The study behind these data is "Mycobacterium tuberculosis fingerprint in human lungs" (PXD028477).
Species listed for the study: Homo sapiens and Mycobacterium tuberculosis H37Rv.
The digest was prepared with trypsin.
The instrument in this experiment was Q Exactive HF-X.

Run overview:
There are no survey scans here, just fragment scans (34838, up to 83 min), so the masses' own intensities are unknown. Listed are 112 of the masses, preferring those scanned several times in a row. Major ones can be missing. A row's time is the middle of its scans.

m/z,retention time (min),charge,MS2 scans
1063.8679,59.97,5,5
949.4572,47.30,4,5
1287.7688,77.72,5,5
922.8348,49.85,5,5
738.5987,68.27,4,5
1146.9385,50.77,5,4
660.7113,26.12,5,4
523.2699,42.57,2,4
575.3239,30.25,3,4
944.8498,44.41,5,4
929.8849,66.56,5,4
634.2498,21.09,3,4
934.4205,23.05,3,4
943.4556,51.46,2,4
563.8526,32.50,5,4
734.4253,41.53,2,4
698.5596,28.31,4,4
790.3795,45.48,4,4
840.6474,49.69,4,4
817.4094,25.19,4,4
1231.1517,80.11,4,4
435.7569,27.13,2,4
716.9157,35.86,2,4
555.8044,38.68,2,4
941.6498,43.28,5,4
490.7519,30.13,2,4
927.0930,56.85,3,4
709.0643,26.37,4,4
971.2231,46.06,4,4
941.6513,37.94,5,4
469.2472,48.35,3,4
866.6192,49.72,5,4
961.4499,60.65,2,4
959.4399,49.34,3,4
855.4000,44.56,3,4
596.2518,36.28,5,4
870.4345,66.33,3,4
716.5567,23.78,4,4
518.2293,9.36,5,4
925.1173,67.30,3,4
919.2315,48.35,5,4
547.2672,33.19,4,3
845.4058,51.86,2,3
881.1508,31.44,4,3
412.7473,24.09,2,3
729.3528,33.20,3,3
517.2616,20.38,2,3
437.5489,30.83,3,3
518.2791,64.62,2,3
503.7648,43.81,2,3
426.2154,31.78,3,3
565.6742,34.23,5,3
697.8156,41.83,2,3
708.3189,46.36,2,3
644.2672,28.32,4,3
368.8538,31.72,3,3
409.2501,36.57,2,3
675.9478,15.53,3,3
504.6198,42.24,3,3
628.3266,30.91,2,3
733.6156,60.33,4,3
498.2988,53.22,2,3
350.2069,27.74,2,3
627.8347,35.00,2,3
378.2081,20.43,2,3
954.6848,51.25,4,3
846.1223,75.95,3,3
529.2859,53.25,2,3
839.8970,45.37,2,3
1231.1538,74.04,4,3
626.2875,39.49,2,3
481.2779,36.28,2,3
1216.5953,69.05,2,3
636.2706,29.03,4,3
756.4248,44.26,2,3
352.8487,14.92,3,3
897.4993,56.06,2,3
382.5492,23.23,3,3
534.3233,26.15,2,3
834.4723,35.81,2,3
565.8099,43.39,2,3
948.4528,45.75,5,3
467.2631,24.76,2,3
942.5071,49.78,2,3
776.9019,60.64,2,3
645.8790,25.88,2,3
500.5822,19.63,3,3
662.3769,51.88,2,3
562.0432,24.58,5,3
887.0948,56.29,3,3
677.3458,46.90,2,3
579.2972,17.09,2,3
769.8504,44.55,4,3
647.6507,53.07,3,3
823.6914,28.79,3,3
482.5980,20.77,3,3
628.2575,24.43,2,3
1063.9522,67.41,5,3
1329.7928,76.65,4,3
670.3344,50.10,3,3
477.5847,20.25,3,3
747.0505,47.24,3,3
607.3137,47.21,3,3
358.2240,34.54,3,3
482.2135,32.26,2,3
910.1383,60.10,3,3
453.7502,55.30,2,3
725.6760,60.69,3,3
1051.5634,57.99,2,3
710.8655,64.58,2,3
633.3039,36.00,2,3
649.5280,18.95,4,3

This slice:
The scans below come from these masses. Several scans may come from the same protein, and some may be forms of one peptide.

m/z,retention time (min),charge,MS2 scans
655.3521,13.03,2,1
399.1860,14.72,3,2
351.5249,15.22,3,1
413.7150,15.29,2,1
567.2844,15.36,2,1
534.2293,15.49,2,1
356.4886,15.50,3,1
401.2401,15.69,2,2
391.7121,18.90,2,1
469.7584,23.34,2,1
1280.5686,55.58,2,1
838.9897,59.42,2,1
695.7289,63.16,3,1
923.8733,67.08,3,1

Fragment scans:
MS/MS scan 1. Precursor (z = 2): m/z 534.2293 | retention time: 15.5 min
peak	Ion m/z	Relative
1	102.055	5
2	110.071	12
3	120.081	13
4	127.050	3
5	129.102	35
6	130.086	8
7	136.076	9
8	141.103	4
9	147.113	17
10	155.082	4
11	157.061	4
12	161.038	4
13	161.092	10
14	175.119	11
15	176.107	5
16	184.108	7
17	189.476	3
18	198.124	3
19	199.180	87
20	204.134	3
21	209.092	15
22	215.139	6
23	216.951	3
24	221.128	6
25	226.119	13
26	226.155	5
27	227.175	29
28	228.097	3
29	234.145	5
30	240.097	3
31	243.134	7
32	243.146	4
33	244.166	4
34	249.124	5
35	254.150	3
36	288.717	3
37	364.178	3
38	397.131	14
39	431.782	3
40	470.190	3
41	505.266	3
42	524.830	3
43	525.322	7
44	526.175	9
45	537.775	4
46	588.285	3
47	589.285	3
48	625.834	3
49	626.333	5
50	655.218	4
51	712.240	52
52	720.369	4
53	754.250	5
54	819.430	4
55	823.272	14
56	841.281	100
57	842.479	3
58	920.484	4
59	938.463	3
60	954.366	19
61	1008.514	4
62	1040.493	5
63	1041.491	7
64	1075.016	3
Peaks accounted for:
* 102.055 = imm(E)
* 175.119 = y1
* 199.180 = a2
* 215.139 = int LE-CO
* 227.175 = b2
* 243.134 = int LE
* 397.131 = y2
* 526.175 = y3
* 655.218 = y4
* 712.240 = y5
* 823.272 = y6-H2O
* 841.281 = y6
* 954.366 = y7
What it could be:
* LLEGEEC(cys)R (0.90)

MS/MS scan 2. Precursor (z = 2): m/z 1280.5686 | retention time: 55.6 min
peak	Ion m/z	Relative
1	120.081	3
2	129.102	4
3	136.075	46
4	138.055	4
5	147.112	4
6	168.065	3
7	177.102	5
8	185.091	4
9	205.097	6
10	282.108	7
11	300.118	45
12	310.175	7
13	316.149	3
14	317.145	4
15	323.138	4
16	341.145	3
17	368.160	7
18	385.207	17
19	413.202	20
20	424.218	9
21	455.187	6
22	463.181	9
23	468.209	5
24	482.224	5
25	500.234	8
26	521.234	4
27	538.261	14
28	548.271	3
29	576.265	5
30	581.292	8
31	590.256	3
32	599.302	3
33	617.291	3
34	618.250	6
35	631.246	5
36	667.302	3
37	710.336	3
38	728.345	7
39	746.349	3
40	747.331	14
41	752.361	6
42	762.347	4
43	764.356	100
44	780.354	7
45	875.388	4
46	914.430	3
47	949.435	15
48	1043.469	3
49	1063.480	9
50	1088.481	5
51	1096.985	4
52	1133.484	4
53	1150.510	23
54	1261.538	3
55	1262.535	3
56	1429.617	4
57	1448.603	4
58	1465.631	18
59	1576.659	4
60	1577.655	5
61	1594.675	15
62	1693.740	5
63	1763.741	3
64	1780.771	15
Peaks accounted for:
* 120.081 = imm(F)
* 129.102 = y1-H2O
* 136.075 = imm(Y)
* 147.112 = y1
* 177.102 = a2
* 185.091 = int PS
* 205.097 = b2
* 282.108 = int PSD-H2O
* 300.118 = int PSD
* 310.175 = y2
* 316.149 = int SDI
* 341.145 = int PEN
* 368.160 = b3
* 413.202 = int PSDI
* 424.218 = y3
* 455.187 = int PENN
* 463.181 = int YPSD
* 500.234 = int PSDIS
* 521.234 = y4-NH3
* 538.261 = y4
* 599.302 = int PSDISV
* 618.250 = int PENNY
* 667.302 = y5
* 746.349 = y6-H2O
* 747.331 = y6-NH3
* 752.361 = a7
* 762.347 = b7-H2O
* 764.356 = y6
* 780.354 = b7
* 875.388 = y7-NH3
* 949.435 = y8
* 1063.480 = y9
* 1088.481 = y19-NH3++
* 1096.985 = y19++
* 1133.484 = y10-NH3
* 1150.510 = y10
* 1261.538 = y11-H2O
* 1262.535 = y11-NH3
* 1448.603 = y12-NH3
* 1465.631 = y12
* 1576.659 = y13-H2O
* 1577.655 = y13-NH3
* 1594.675 = y13
* 1693.740 = y14
* 1763.741 = y15-NH3
* 1780.771 = y15
What it could be:
* GFYPSDISVEWESNGQPENNYK (0.99)

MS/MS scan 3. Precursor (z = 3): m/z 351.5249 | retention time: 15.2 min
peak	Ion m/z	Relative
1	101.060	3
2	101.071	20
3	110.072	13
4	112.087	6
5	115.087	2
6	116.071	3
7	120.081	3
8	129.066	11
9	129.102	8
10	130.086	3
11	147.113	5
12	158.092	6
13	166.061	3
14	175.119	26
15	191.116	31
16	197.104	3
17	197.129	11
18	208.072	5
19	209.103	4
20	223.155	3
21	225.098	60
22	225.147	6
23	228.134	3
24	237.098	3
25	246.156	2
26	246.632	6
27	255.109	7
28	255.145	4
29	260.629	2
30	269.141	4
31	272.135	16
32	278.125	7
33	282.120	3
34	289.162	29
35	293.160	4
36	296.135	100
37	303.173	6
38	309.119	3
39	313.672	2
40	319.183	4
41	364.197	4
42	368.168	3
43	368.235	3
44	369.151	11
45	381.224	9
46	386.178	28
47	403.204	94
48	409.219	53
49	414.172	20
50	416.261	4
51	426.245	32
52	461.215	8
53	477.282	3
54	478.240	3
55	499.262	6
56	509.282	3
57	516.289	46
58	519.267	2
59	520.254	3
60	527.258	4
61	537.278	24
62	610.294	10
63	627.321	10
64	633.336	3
Peaks accounted for:
* 101.071 = imm(Q)
* 110.072 = imm(H)
* 112.087 = imm(R-NH3)
* 158.092 = y1-NH3
* 175.119 = y1
* 197.104 = a2
* 209.103 = int HA
* 225.098 = b2
* 228.134 = int LN
* 260.629 = b5-NH3++
* 269.141 = b5++
* 272.135 = y2-NH3
* 278.125 = b3-H2O
* 289.162 = y2
* 296.135 = b3
* 381.224 = a4
* 386.178 = y3-NH3
* 403.204 = y3
* 409.219 = b4
* 499.262 = y4-NH3
* 509.282 = a5
* 516.289 = y4
* 519.267 = b5-H2O
* 520.254 = b5-NH3
* 537.278 = b5
* 627.321 = y5-NH3
* 633.336 = b6-NH3
What it could be:
* SHALQLNNR (0.99)

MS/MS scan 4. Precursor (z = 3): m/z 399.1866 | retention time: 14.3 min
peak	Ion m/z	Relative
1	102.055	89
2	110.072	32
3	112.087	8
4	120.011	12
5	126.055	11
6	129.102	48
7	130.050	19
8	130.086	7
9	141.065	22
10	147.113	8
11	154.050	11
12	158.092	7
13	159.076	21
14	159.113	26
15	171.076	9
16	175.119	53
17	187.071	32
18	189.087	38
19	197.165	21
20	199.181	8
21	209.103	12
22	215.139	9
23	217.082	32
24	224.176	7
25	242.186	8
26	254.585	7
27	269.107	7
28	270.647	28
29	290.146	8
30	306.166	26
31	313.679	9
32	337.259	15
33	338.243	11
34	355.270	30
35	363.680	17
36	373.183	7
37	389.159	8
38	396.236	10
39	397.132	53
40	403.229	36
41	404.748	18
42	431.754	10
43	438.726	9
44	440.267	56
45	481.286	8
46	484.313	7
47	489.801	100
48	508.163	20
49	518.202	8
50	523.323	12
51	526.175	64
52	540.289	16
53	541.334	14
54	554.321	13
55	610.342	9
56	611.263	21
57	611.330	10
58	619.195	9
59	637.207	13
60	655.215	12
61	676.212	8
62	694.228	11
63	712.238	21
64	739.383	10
Against scan 1, the neutral mass is about 128.09 Da heavier. The peaks in common include scan 1's y1, y2, y3, y4 and y5. Moved by the same mass: scan 1's b2 to 355.270 (b3 here).
Peaks accounted for:
* 102.055 = imm(E)
* 112.087 = imm(R-NH3)
* 158.092 = y1-NH3
* 175.119 = y1
* 224.176 = b2-H2O
* 242.186 = b2
* 254.585 = y3-H2O++
* 337.259 = b3-H2O
* 338.243 = b3-NH3
* 355.270 = b3
* 397.132 = y2
* 484.313 = b4
* 508.163 = y3-H2O
* 523.323 = b5-H2O
* 526.175 = y3
* 541.334 = b5
* 637.207 = y4-H2O
* 655.215 = y4
* 694.228 = y5-H2O
* 712.238 = y5
What it could be:
* KLLEGEEC(cys)R (0.90)

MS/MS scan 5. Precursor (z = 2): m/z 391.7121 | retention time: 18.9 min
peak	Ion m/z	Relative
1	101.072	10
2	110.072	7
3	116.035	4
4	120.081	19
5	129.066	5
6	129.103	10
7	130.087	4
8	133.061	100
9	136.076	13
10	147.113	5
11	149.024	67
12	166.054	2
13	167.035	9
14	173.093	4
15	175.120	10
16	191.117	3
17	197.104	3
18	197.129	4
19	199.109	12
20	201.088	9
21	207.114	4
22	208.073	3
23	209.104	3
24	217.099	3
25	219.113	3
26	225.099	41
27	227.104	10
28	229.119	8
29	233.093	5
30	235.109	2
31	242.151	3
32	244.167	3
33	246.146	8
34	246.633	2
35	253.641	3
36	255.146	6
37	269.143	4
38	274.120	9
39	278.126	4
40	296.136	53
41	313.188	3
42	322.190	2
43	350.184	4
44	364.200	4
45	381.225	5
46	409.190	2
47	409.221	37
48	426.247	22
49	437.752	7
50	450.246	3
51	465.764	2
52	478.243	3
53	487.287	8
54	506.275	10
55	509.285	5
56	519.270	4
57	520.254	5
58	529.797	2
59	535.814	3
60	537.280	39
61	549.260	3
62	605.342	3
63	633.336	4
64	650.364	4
Compared with scan 3, the neutral mass is about 270.14 Da lighter. Recurring here: that scan's b2, b3, b4, b5 and b5++. Shifted by that mass: that scan's y3 to 133.061 (y1 here), y4 to 246.146 (y2 here).
Peaks accounted for:
* 101.072 = imm(Q)
* 110.072 = imm(H)
* 116.035 = y1-NH3
* 133.061 = y1
* 197.104 = a2
* 209.104 = int HA
* 225.099 = b2
* 229.119 = y2-NH3
* 242.151 = int LQ
* 246.146 = y2
* 269.143 = b5++
* 278.126 = b3-H2O
* 296.136 = b3
* 313.188 = int ALQ
* 322.190 = int HAL
* 381.225 = a4
* 409.221 = b4
* 450.246 = int HALQ
* 487.287 = y4
* 509.285 = a5
* 519.270 = b5-H2O
* 520.254 = b5-NH3
* 537.280 = b5
* 633.336 = b6-NH3
* 650.364 = b6
What it could be:
* SHALQLN (0.95)

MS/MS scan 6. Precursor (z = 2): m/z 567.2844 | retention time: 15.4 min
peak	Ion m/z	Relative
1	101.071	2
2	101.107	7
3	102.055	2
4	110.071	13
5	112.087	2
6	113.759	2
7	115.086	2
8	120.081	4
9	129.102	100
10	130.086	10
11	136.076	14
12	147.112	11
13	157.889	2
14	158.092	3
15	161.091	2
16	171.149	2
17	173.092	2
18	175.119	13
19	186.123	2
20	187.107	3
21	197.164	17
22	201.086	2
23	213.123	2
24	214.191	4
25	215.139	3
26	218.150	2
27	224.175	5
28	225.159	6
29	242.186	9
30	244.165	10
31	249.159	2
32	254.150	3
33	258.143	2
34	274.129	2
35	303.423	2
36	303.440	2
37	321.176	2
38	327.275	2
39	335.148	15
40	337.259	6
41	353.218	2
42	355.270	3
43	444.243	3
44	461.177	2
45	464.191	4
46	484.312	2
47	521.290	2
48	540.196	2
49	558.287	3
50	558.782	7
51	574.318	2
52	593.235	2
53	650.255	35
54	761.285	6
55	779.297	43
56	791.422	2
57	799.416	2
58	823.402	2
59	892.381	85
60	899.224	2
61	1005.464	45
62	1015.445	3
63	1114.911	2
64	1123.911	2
Compared with scan 4, the neutral mass is about 61.98 Da lighter. Recurring here: that scan's b2, b3, b4 and y1. Shifted by that mass: that scan's y2 to 335.148, y3 to 464.191, y4 to 593.235, y5 to 650.255.
Peaks accounted for:
* 101.107 = a1
* 102.055 = imm(E)
* 112.087 = imm(R-NH3)
* 158.092 = y1-NH3
* 175.119 = y1
* 214.191 = a2
* 224.175 = b2-H2O
* 225.159 = b2-NH3
* 242.186 = b2
* 327.275 = a3
* 335.148 = y2
* 337.259 = b3-H2O
* 355.270 = b3
* 464.191 = y3
* 484.312 = b4
* 593.235 = y4
* 650.255 = y5
* 761.285 = y6-H2O
* 779.297 = y6
* 799.416 = b7
* 892.381 = y7
* 1005.464 = y8
What it could be:
* KLLEGEEC(cam)R (0.99)

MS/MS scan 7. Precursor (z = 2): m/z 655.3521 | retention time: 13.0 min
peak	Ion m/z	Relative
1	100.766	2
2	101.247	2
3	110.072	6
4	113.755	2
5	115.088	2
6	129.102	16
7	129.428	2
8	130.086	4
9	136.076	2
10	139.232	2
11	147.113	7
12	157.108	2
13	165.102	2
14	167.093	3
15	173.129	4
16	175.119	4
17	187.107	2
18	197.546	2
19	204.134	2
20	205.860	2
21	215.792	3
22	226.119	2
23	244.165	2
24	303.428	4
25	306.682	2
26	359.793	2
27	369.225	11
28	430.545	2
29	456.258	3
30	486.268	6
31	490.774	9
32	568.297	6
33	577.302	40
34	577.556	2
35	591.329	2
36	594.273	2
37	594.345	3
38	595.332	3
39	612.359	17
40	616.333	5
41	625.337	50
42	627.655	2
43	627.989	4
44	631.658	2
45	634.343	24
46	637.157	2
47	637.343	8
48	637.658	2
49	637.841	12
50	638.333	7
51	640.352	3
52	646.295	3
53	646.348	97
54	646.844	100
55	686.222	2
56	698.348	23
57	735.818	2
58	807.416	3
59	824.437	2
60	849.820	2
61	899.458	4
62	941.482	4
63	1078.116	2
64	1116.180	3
Peaks accounted for:
* 157.108 = y1-H2O
* 173.129 = a2
* 175.119 = y1
* 306.682 = y5++
* 369.225 = y3
* 486.268 = b4
* 490.774 = y8++
* 568.297 = b10++
* 594.345 = y5-H2O
* 595.332 = y5-NH3
* 612.359 = y5
* 646.348 = precursor-H2O++
* 646.844 = precursor-NH3++
* 698.348 = b6
* 807.416 = y7-NH3
* 824.437 = y7
* 941.482 = b8
What it could be:
* SIERPDSRPPR (0.98)

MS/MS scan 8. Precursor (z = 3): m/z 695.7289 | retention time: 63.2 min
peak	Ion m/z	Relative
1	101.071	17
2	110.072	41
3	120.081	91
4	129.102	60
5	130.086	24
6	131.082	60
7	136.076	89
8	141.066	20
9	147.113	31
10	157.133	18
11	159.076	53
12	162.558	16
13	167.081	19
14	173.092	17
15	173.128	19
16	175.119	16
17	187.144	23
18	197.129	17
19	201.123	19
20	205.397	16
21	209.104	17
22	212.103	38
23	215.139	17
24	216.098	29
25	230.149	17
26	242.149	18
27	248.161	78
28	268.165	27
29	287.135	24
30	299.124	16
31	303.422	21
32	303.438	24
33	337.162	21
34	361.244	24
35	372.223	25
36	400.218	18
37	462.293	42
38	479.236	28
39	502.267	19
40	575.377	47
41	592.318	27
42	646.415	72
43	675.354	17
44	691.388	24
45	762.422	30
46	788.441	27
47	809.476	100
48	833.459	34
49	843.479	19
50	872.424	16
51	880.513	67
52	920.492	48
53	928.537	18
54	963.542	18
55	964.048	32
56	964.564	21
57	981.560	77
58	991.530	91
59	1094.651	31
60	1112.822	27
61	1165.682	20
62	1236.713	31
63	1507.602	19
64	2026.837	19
Peaks accounted for:
* 110.072 = imm(H)
* 129.102 = y1-H2O
* 130.086 = y1-NH3
* 131.082 = a2
* 136.076 = imm(Y)
* 141.066 = b2-H2O
* 147.113 = y1
* 159.076 = b2
* 173.092 = int TA
* 187.144 = int IT-CO
* 197.129 = int IT-H2O
* 209.104 = int AH
* 212.103 = b3-H2O
* 215.139 = int IT
* 216.098 = int SAG
* 230.149 = y2-H2O
* 242.149 = int AGL
* 248.161 = y2
* 287.135 = b4
* 337.162 = int GAHA
* 361.244 = y3
* 372.223 = a5
* 400.218 = b5
* 462.293 = y4
* 575.377 = y5
* 646.415 = y6
* 809.476 = y7
* 843.479 = y17++
* 880.513 = y8
* 920.492 = b11
* 928.537 = y19++
* 963.542 = y9-H2O
* 964.048 = y20++
* 981.560 = y9
* 991.530 = b12
* 1094.651 = y10
* 1165.682 = y11
* 1236.713 = y12
What it could be:
* ASAGLLGAHAAAITAYALTLTK (0.99)

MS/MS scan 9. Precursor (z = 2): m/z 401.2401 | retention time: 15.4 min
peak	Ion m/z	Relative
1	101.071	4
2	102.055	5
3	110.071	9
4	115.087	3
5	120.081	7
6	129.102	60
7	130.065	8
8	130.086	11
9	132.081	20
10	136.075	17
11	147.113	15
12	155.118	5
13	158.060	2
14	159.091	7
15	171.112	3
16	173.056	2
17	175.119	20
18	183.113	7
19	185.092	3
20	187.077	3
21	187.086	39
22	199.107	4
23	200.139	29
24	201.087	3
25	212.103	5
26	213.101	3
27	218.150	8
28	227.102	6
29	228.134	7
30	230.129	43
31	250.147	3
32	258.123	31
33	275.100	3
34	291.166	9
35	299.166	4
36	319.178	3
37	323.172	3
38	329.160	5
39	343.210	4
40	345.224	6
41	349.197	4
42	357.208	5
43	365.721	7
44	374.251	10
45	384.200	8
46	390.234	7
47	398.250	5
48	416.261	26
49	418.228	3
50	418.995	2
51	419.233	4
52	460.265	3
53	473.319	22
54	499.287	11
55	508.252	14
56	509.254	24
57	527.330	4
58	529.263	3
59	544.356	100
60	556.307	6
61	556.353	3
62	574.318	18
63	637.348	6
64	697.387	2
Peaks accounted for:
* 129.102 = y1-H2O
* 130.086 = y1-NH3
* 147.113 = y1
* 159.091 = imm(W)
* 200.139 = y2-H2O
* 218.150 = y2
* 230.129 = a2
* 258.123 = b2
* 319.178 = b6-H2O++
* 329.160 = b3
* 374.251 = y3
* 398.250 = int AAVR
* 473.319 = y4
* 527.330 = y5-NH3
* 544.356 = y5
What it could be:
* WAAVRAK (0.95)

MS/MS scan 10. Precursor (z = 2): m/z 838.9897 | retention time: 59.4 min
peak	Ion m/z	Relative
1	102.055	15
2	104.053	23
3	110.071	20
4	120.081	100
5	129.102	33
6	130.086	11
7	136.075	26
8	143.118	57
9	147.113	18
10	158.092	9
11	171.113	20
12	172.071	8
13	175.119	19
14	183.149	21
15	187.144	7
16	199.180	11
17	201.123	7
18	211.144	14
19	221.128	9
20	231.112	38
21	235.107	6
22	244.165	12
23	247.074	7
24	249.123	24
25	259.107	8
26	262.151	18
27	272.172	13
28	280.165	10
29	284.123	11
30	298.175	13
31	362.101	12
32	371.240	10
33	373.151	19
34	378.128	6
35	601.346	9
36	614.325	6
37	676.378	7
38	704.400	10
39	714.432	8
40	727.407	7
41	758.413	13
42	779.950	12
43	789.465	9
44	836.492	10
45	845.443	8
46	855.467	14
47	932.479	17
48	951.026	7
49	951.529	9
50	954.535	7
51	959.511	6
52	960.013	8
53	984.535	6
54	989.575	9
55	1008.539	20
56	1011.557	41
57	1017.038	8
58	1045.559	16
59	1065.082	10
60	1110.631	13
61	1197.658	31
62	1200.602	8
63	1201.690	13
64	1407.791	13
Peaks accounted for:
* 143.118 = a2
* 158.092 = y1-NH3
* 171.113 = b2
* 175.119 = y1
* 272.172 = y2
* 280.165 = int PLS-H2O
* 298.175 = int PLS
* 371.240 = y3
* 614.325 = y5
* 704.400 = y13++
* 727.407 = y6
* 855.467 = y7
* 954.535 = y8
* 1011.557 = y9
* 1110.631 = y10
* 1197.658 = y11
* 1407.791 = y13
What it could be:
* LGVPLSVGVQLQDVPR (0.99)

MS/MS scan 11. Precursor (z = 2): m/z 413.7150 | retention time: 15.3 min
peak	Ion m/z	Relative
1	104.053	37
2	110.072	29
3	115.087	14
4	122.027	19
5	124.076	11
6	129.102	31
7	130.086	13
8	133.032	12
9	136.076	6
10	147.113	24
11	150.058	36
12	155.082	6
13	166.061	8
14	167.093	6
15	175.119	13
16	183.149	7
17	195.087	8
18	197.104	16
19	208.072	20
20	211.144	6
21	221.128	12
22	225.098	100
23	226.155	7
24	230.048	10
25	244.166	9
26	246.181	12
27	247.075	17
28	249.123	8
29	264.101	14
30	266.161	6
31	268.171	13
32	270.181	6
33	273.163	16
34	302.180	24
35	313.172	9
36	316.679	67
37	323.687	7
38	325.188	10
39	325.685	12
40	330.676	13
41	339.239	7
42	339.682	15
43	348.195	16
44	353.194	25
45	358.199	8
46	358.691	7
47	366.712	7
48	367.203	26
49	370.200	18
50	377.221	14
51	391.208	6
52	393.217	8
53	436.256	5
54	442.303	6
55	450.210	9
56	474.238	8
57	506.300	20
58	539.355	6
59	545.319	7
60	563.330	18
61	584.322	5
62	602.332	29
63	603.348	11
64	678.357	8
Peaks accounted for:
* 104.053 = imm(M)
* 110.072 = imm(H)
* 150.058 = y1
* 197.104 = a2
* 225.098 = b2
* 247.075 = y2-NH3
* 264.101 = y2
* 273.163 = b5-H2O++
* 325.188 = int PLN
* 330.676 = b6-NH3++
* 339.239 = int KPL
* 353.194 = b3
* 370.200 = y6++
* 474.238 = y4
* 545.319 = b5-H2O
* 563.330 = b5
* 602.332 = y5
What it could be:
* SHKPLNM (0.98)

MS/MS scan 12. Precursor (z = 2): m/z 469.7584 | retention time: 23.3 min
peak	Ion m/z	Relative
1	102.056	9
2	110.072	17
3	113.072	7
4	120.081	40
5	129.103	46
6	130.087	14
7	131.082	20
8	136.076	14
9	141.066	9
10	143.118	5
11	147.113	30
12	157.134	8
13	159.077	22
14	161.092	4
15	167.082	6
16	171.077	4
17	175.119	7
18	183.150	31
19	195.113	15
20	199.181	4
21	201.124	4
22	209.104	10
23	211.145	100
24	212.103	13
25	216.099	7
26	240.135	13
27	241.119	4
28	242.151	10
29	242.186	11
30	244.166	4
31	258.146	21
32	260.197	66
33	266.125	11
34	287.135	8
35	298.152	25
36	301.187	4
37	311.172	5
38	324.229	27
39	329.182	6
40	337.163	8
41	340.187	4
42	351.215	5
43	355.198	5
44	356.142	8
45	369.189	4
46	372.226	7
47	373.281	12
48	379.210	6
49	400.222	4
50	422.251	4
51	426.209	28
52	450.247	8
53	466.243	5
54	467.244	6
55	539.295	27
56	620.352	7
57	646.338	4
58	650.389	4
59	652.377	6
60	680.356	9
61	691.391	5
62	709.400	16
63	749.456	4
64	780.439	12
Compared with scan 8, the neutral mass is about 1146.66 Da lighter. Recurring here: scan 8's b2, b4 and b5.
Peaks accounted for:
* 110.072 = imm(H)
* 131.082 = a2
* 141.066 = b2-H2O
* 159.077 = b2
* 161.092 = y2
* 212.103 = b3-H2O
* 216.099 = int SAG
* 242.151 = int AGL
* 266.125 = int GAH
* 287.135 = b4
* 298.152 = y3
* 329.182 = int SAGL
* 337.163 = int GAHA
* 369.189 = y4
* 372.226 = a5
* 379.210 = int LGAH
* 400.222 = b5
* 426.209 = y5
* 539.295 = y6
* 652.377 = y7
* 709.400 = y8
* 780.439 = y9
What it could be:
* ASAGLLGAHAA (0.99)

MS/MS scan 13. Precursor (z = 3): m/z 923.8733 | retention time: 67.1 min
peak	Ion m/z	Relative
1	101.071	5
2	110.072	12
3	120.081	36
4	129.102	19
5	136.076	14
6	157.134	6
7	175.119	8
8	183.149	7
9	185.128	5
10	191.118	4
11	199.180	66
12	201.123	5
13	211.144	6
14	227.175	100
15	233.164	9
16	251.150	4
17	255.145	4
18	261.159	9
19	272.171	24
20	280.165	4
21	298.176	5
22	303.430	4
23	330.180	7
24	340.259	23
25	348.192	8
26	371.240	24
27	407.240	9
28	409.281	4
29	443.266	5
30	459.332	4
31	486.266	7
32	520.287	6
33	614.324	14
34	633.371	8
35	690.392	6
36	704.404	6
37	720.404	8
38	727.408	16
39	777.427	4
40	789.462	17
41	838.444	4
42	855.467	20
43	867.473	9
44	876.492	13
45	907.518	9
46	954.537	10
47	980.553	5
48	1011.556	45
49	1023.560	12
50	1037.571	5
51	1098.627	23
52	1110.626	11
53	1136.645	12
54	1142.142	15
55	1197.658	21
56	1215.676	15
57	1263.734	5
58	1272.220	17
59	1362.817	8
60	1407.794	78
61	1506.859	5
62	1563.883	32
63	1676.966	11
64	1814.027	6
Compared with scan 10, the neutral mass is about 1092.63 Da heavier. Shared peaks include that scan's y6, y7, y8, y9, y10, y11, y13 and y13++. Moved by the same mass: that scan's b2 to 1263.734 (b12 here).
Peaks accounted for:
* 101.071 = imm(Q)
* 110.072 = imm(H)
* 120.081 = imm(F)
* 175.119 = y1
* 183.149 = int PL-CO
* 199.180 = a2
* 201.123 = int LS
* 211.144 = int PL
* 227.175 = b2
* 233.164 = int LF-CO
* 251.150 = int HL
* 255.145 = y2-NH3
* 261.159 = int LF
* 272.171 = y2
* 280.165 = int PLS-H2O
* 298.176 = int PLS
* 330.180 = int LFS-H2O
* 340.259 = b3
* 348.192 = int LFS
* 371.240 = y3
* 407.240 = int VHLG
* 486.266 = y4
* 520.287 = int PSVVH
* 614.324 = y5
* 633.371 = int PSVVHL
* 704.404 = y13++
* 727.408 = y6
* 838.444 = y7-NH3
* 855.467 = y7
* 907.518 = y17++
* 954.537 = y8
* 1011.556 = y9
* 1098.627 = y21++
* 1110.626 = y10
* 1142.142 = y22++
* 1197.658 = y11
* 1215.676 = y23++
* 1263.734 = b12
* 1272.220 = y24++
* 1362.817 = b13
* 1407.794 = y13
* 1506.859 = y14
* 1563.883 = y15
* 1676.966 = y16
* 1814.027 = y17
What it could be:
* LLLFSPSVVHLGVPLSVGVQLQDVPR (0.99)

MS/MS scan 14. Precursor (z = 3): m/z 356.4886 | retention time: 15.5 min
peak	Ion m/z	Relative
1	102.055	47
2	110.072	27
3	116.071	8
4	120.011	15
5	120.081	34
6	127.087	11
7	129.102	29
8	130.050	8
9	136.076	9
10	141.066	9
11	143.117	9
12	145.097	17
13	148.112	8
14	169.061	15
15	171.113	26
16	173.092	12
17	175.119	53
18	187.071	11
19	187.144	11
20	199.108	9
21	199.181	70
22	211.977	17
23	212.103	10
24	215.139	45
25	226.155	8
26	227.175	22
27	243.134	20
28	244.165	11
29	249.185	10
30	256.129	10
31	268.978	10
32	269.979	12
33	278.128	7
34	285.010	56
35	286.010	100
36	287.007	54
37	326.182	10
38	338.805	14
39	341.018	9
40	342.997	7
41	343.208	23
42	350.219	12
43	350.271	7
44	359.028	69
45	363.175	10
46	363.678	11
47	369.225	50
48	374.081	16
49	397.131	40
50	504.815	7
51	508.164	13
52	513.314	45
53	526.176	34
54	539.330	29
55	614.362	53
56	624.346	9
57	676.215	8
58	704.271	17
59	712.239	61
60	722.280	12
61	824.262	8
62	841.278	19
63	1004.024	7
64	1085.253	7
Same neutral mass as scan 1, in a different charge state and at about the same time. Shared peaks include scan 1's b2, y1, y2, y3, y5 and y6.
Peaks accounted for:
* 102.055 = imm(E)
* 175.119 = y1
* 199.181 = a2
* 227.175 = b2
* 397.131 = y2
* 508.164 = y3-H2O
* 526.176 = y3
* 712.239 = y5
* 824.262 = y6-NH3
* 841.278 = y6
What it could be:
* LLEGEEC(cys)R (0.90)

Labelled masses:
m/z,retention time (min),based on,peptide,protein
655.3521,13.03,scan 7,SIERPDSRPPR,C4A (or a close relative)
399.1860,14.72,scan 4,KLLEGEEC(cys)R,KRT2 (or a close relative)
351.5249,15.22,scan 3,SHALQLNNR,C4A (or a close relative)
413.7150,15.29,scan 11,SHKPLNM,C4A (or a close relative)
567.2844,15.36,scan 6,KLLEGEEC(cam)R,KRT2 (or a close relative)
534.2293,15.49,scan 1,LLEGEEC(cys)R,KRT2 (or a close relative)
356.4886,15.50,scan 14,LLEGEEC(cys)R,KRT2 (or a close relative)
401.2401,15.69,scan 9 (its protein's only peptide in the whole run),WAAVRAK,UTP3 (rests on one peptide)
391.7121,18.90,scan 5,SHALQLN,C4A (or a close relative)
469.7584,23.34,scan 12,ASAGLLGAHAA,C4A (or a close relative)
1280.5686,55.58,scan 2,GFYPSDISVEWESNGQPENNYK,IGHG2
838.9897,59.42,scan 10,LGVPLSVGVQLQDVPR,C4A (or a close relative)
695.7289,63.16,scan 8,ASAGLLGAHAAAITAYALTLTK,C4A (or a close relative)
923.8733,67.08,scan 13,LLLFSPSVVHLGVPLSVGVQLQDVPR,C4A (or a close relative)

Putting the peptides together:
- Scans 1, 4, 6 and 14: 2 peptides of Keratin, type II cytoskeletal 2 epidermal (KRT2, P35908). These scans cover residues 482-490 of its 639 residues. Each could also come from a close relative.
- Scans 3, 5, 7, 8, 10, 11, 12 and 13: 8 peptides of Complement C4-A (C4A, P0C0L4). These scans cover residues 23-48, 474-484, 615-621, 1183-1204 and 1341-1349 of its 1744 residues. Each could also come from a close relative.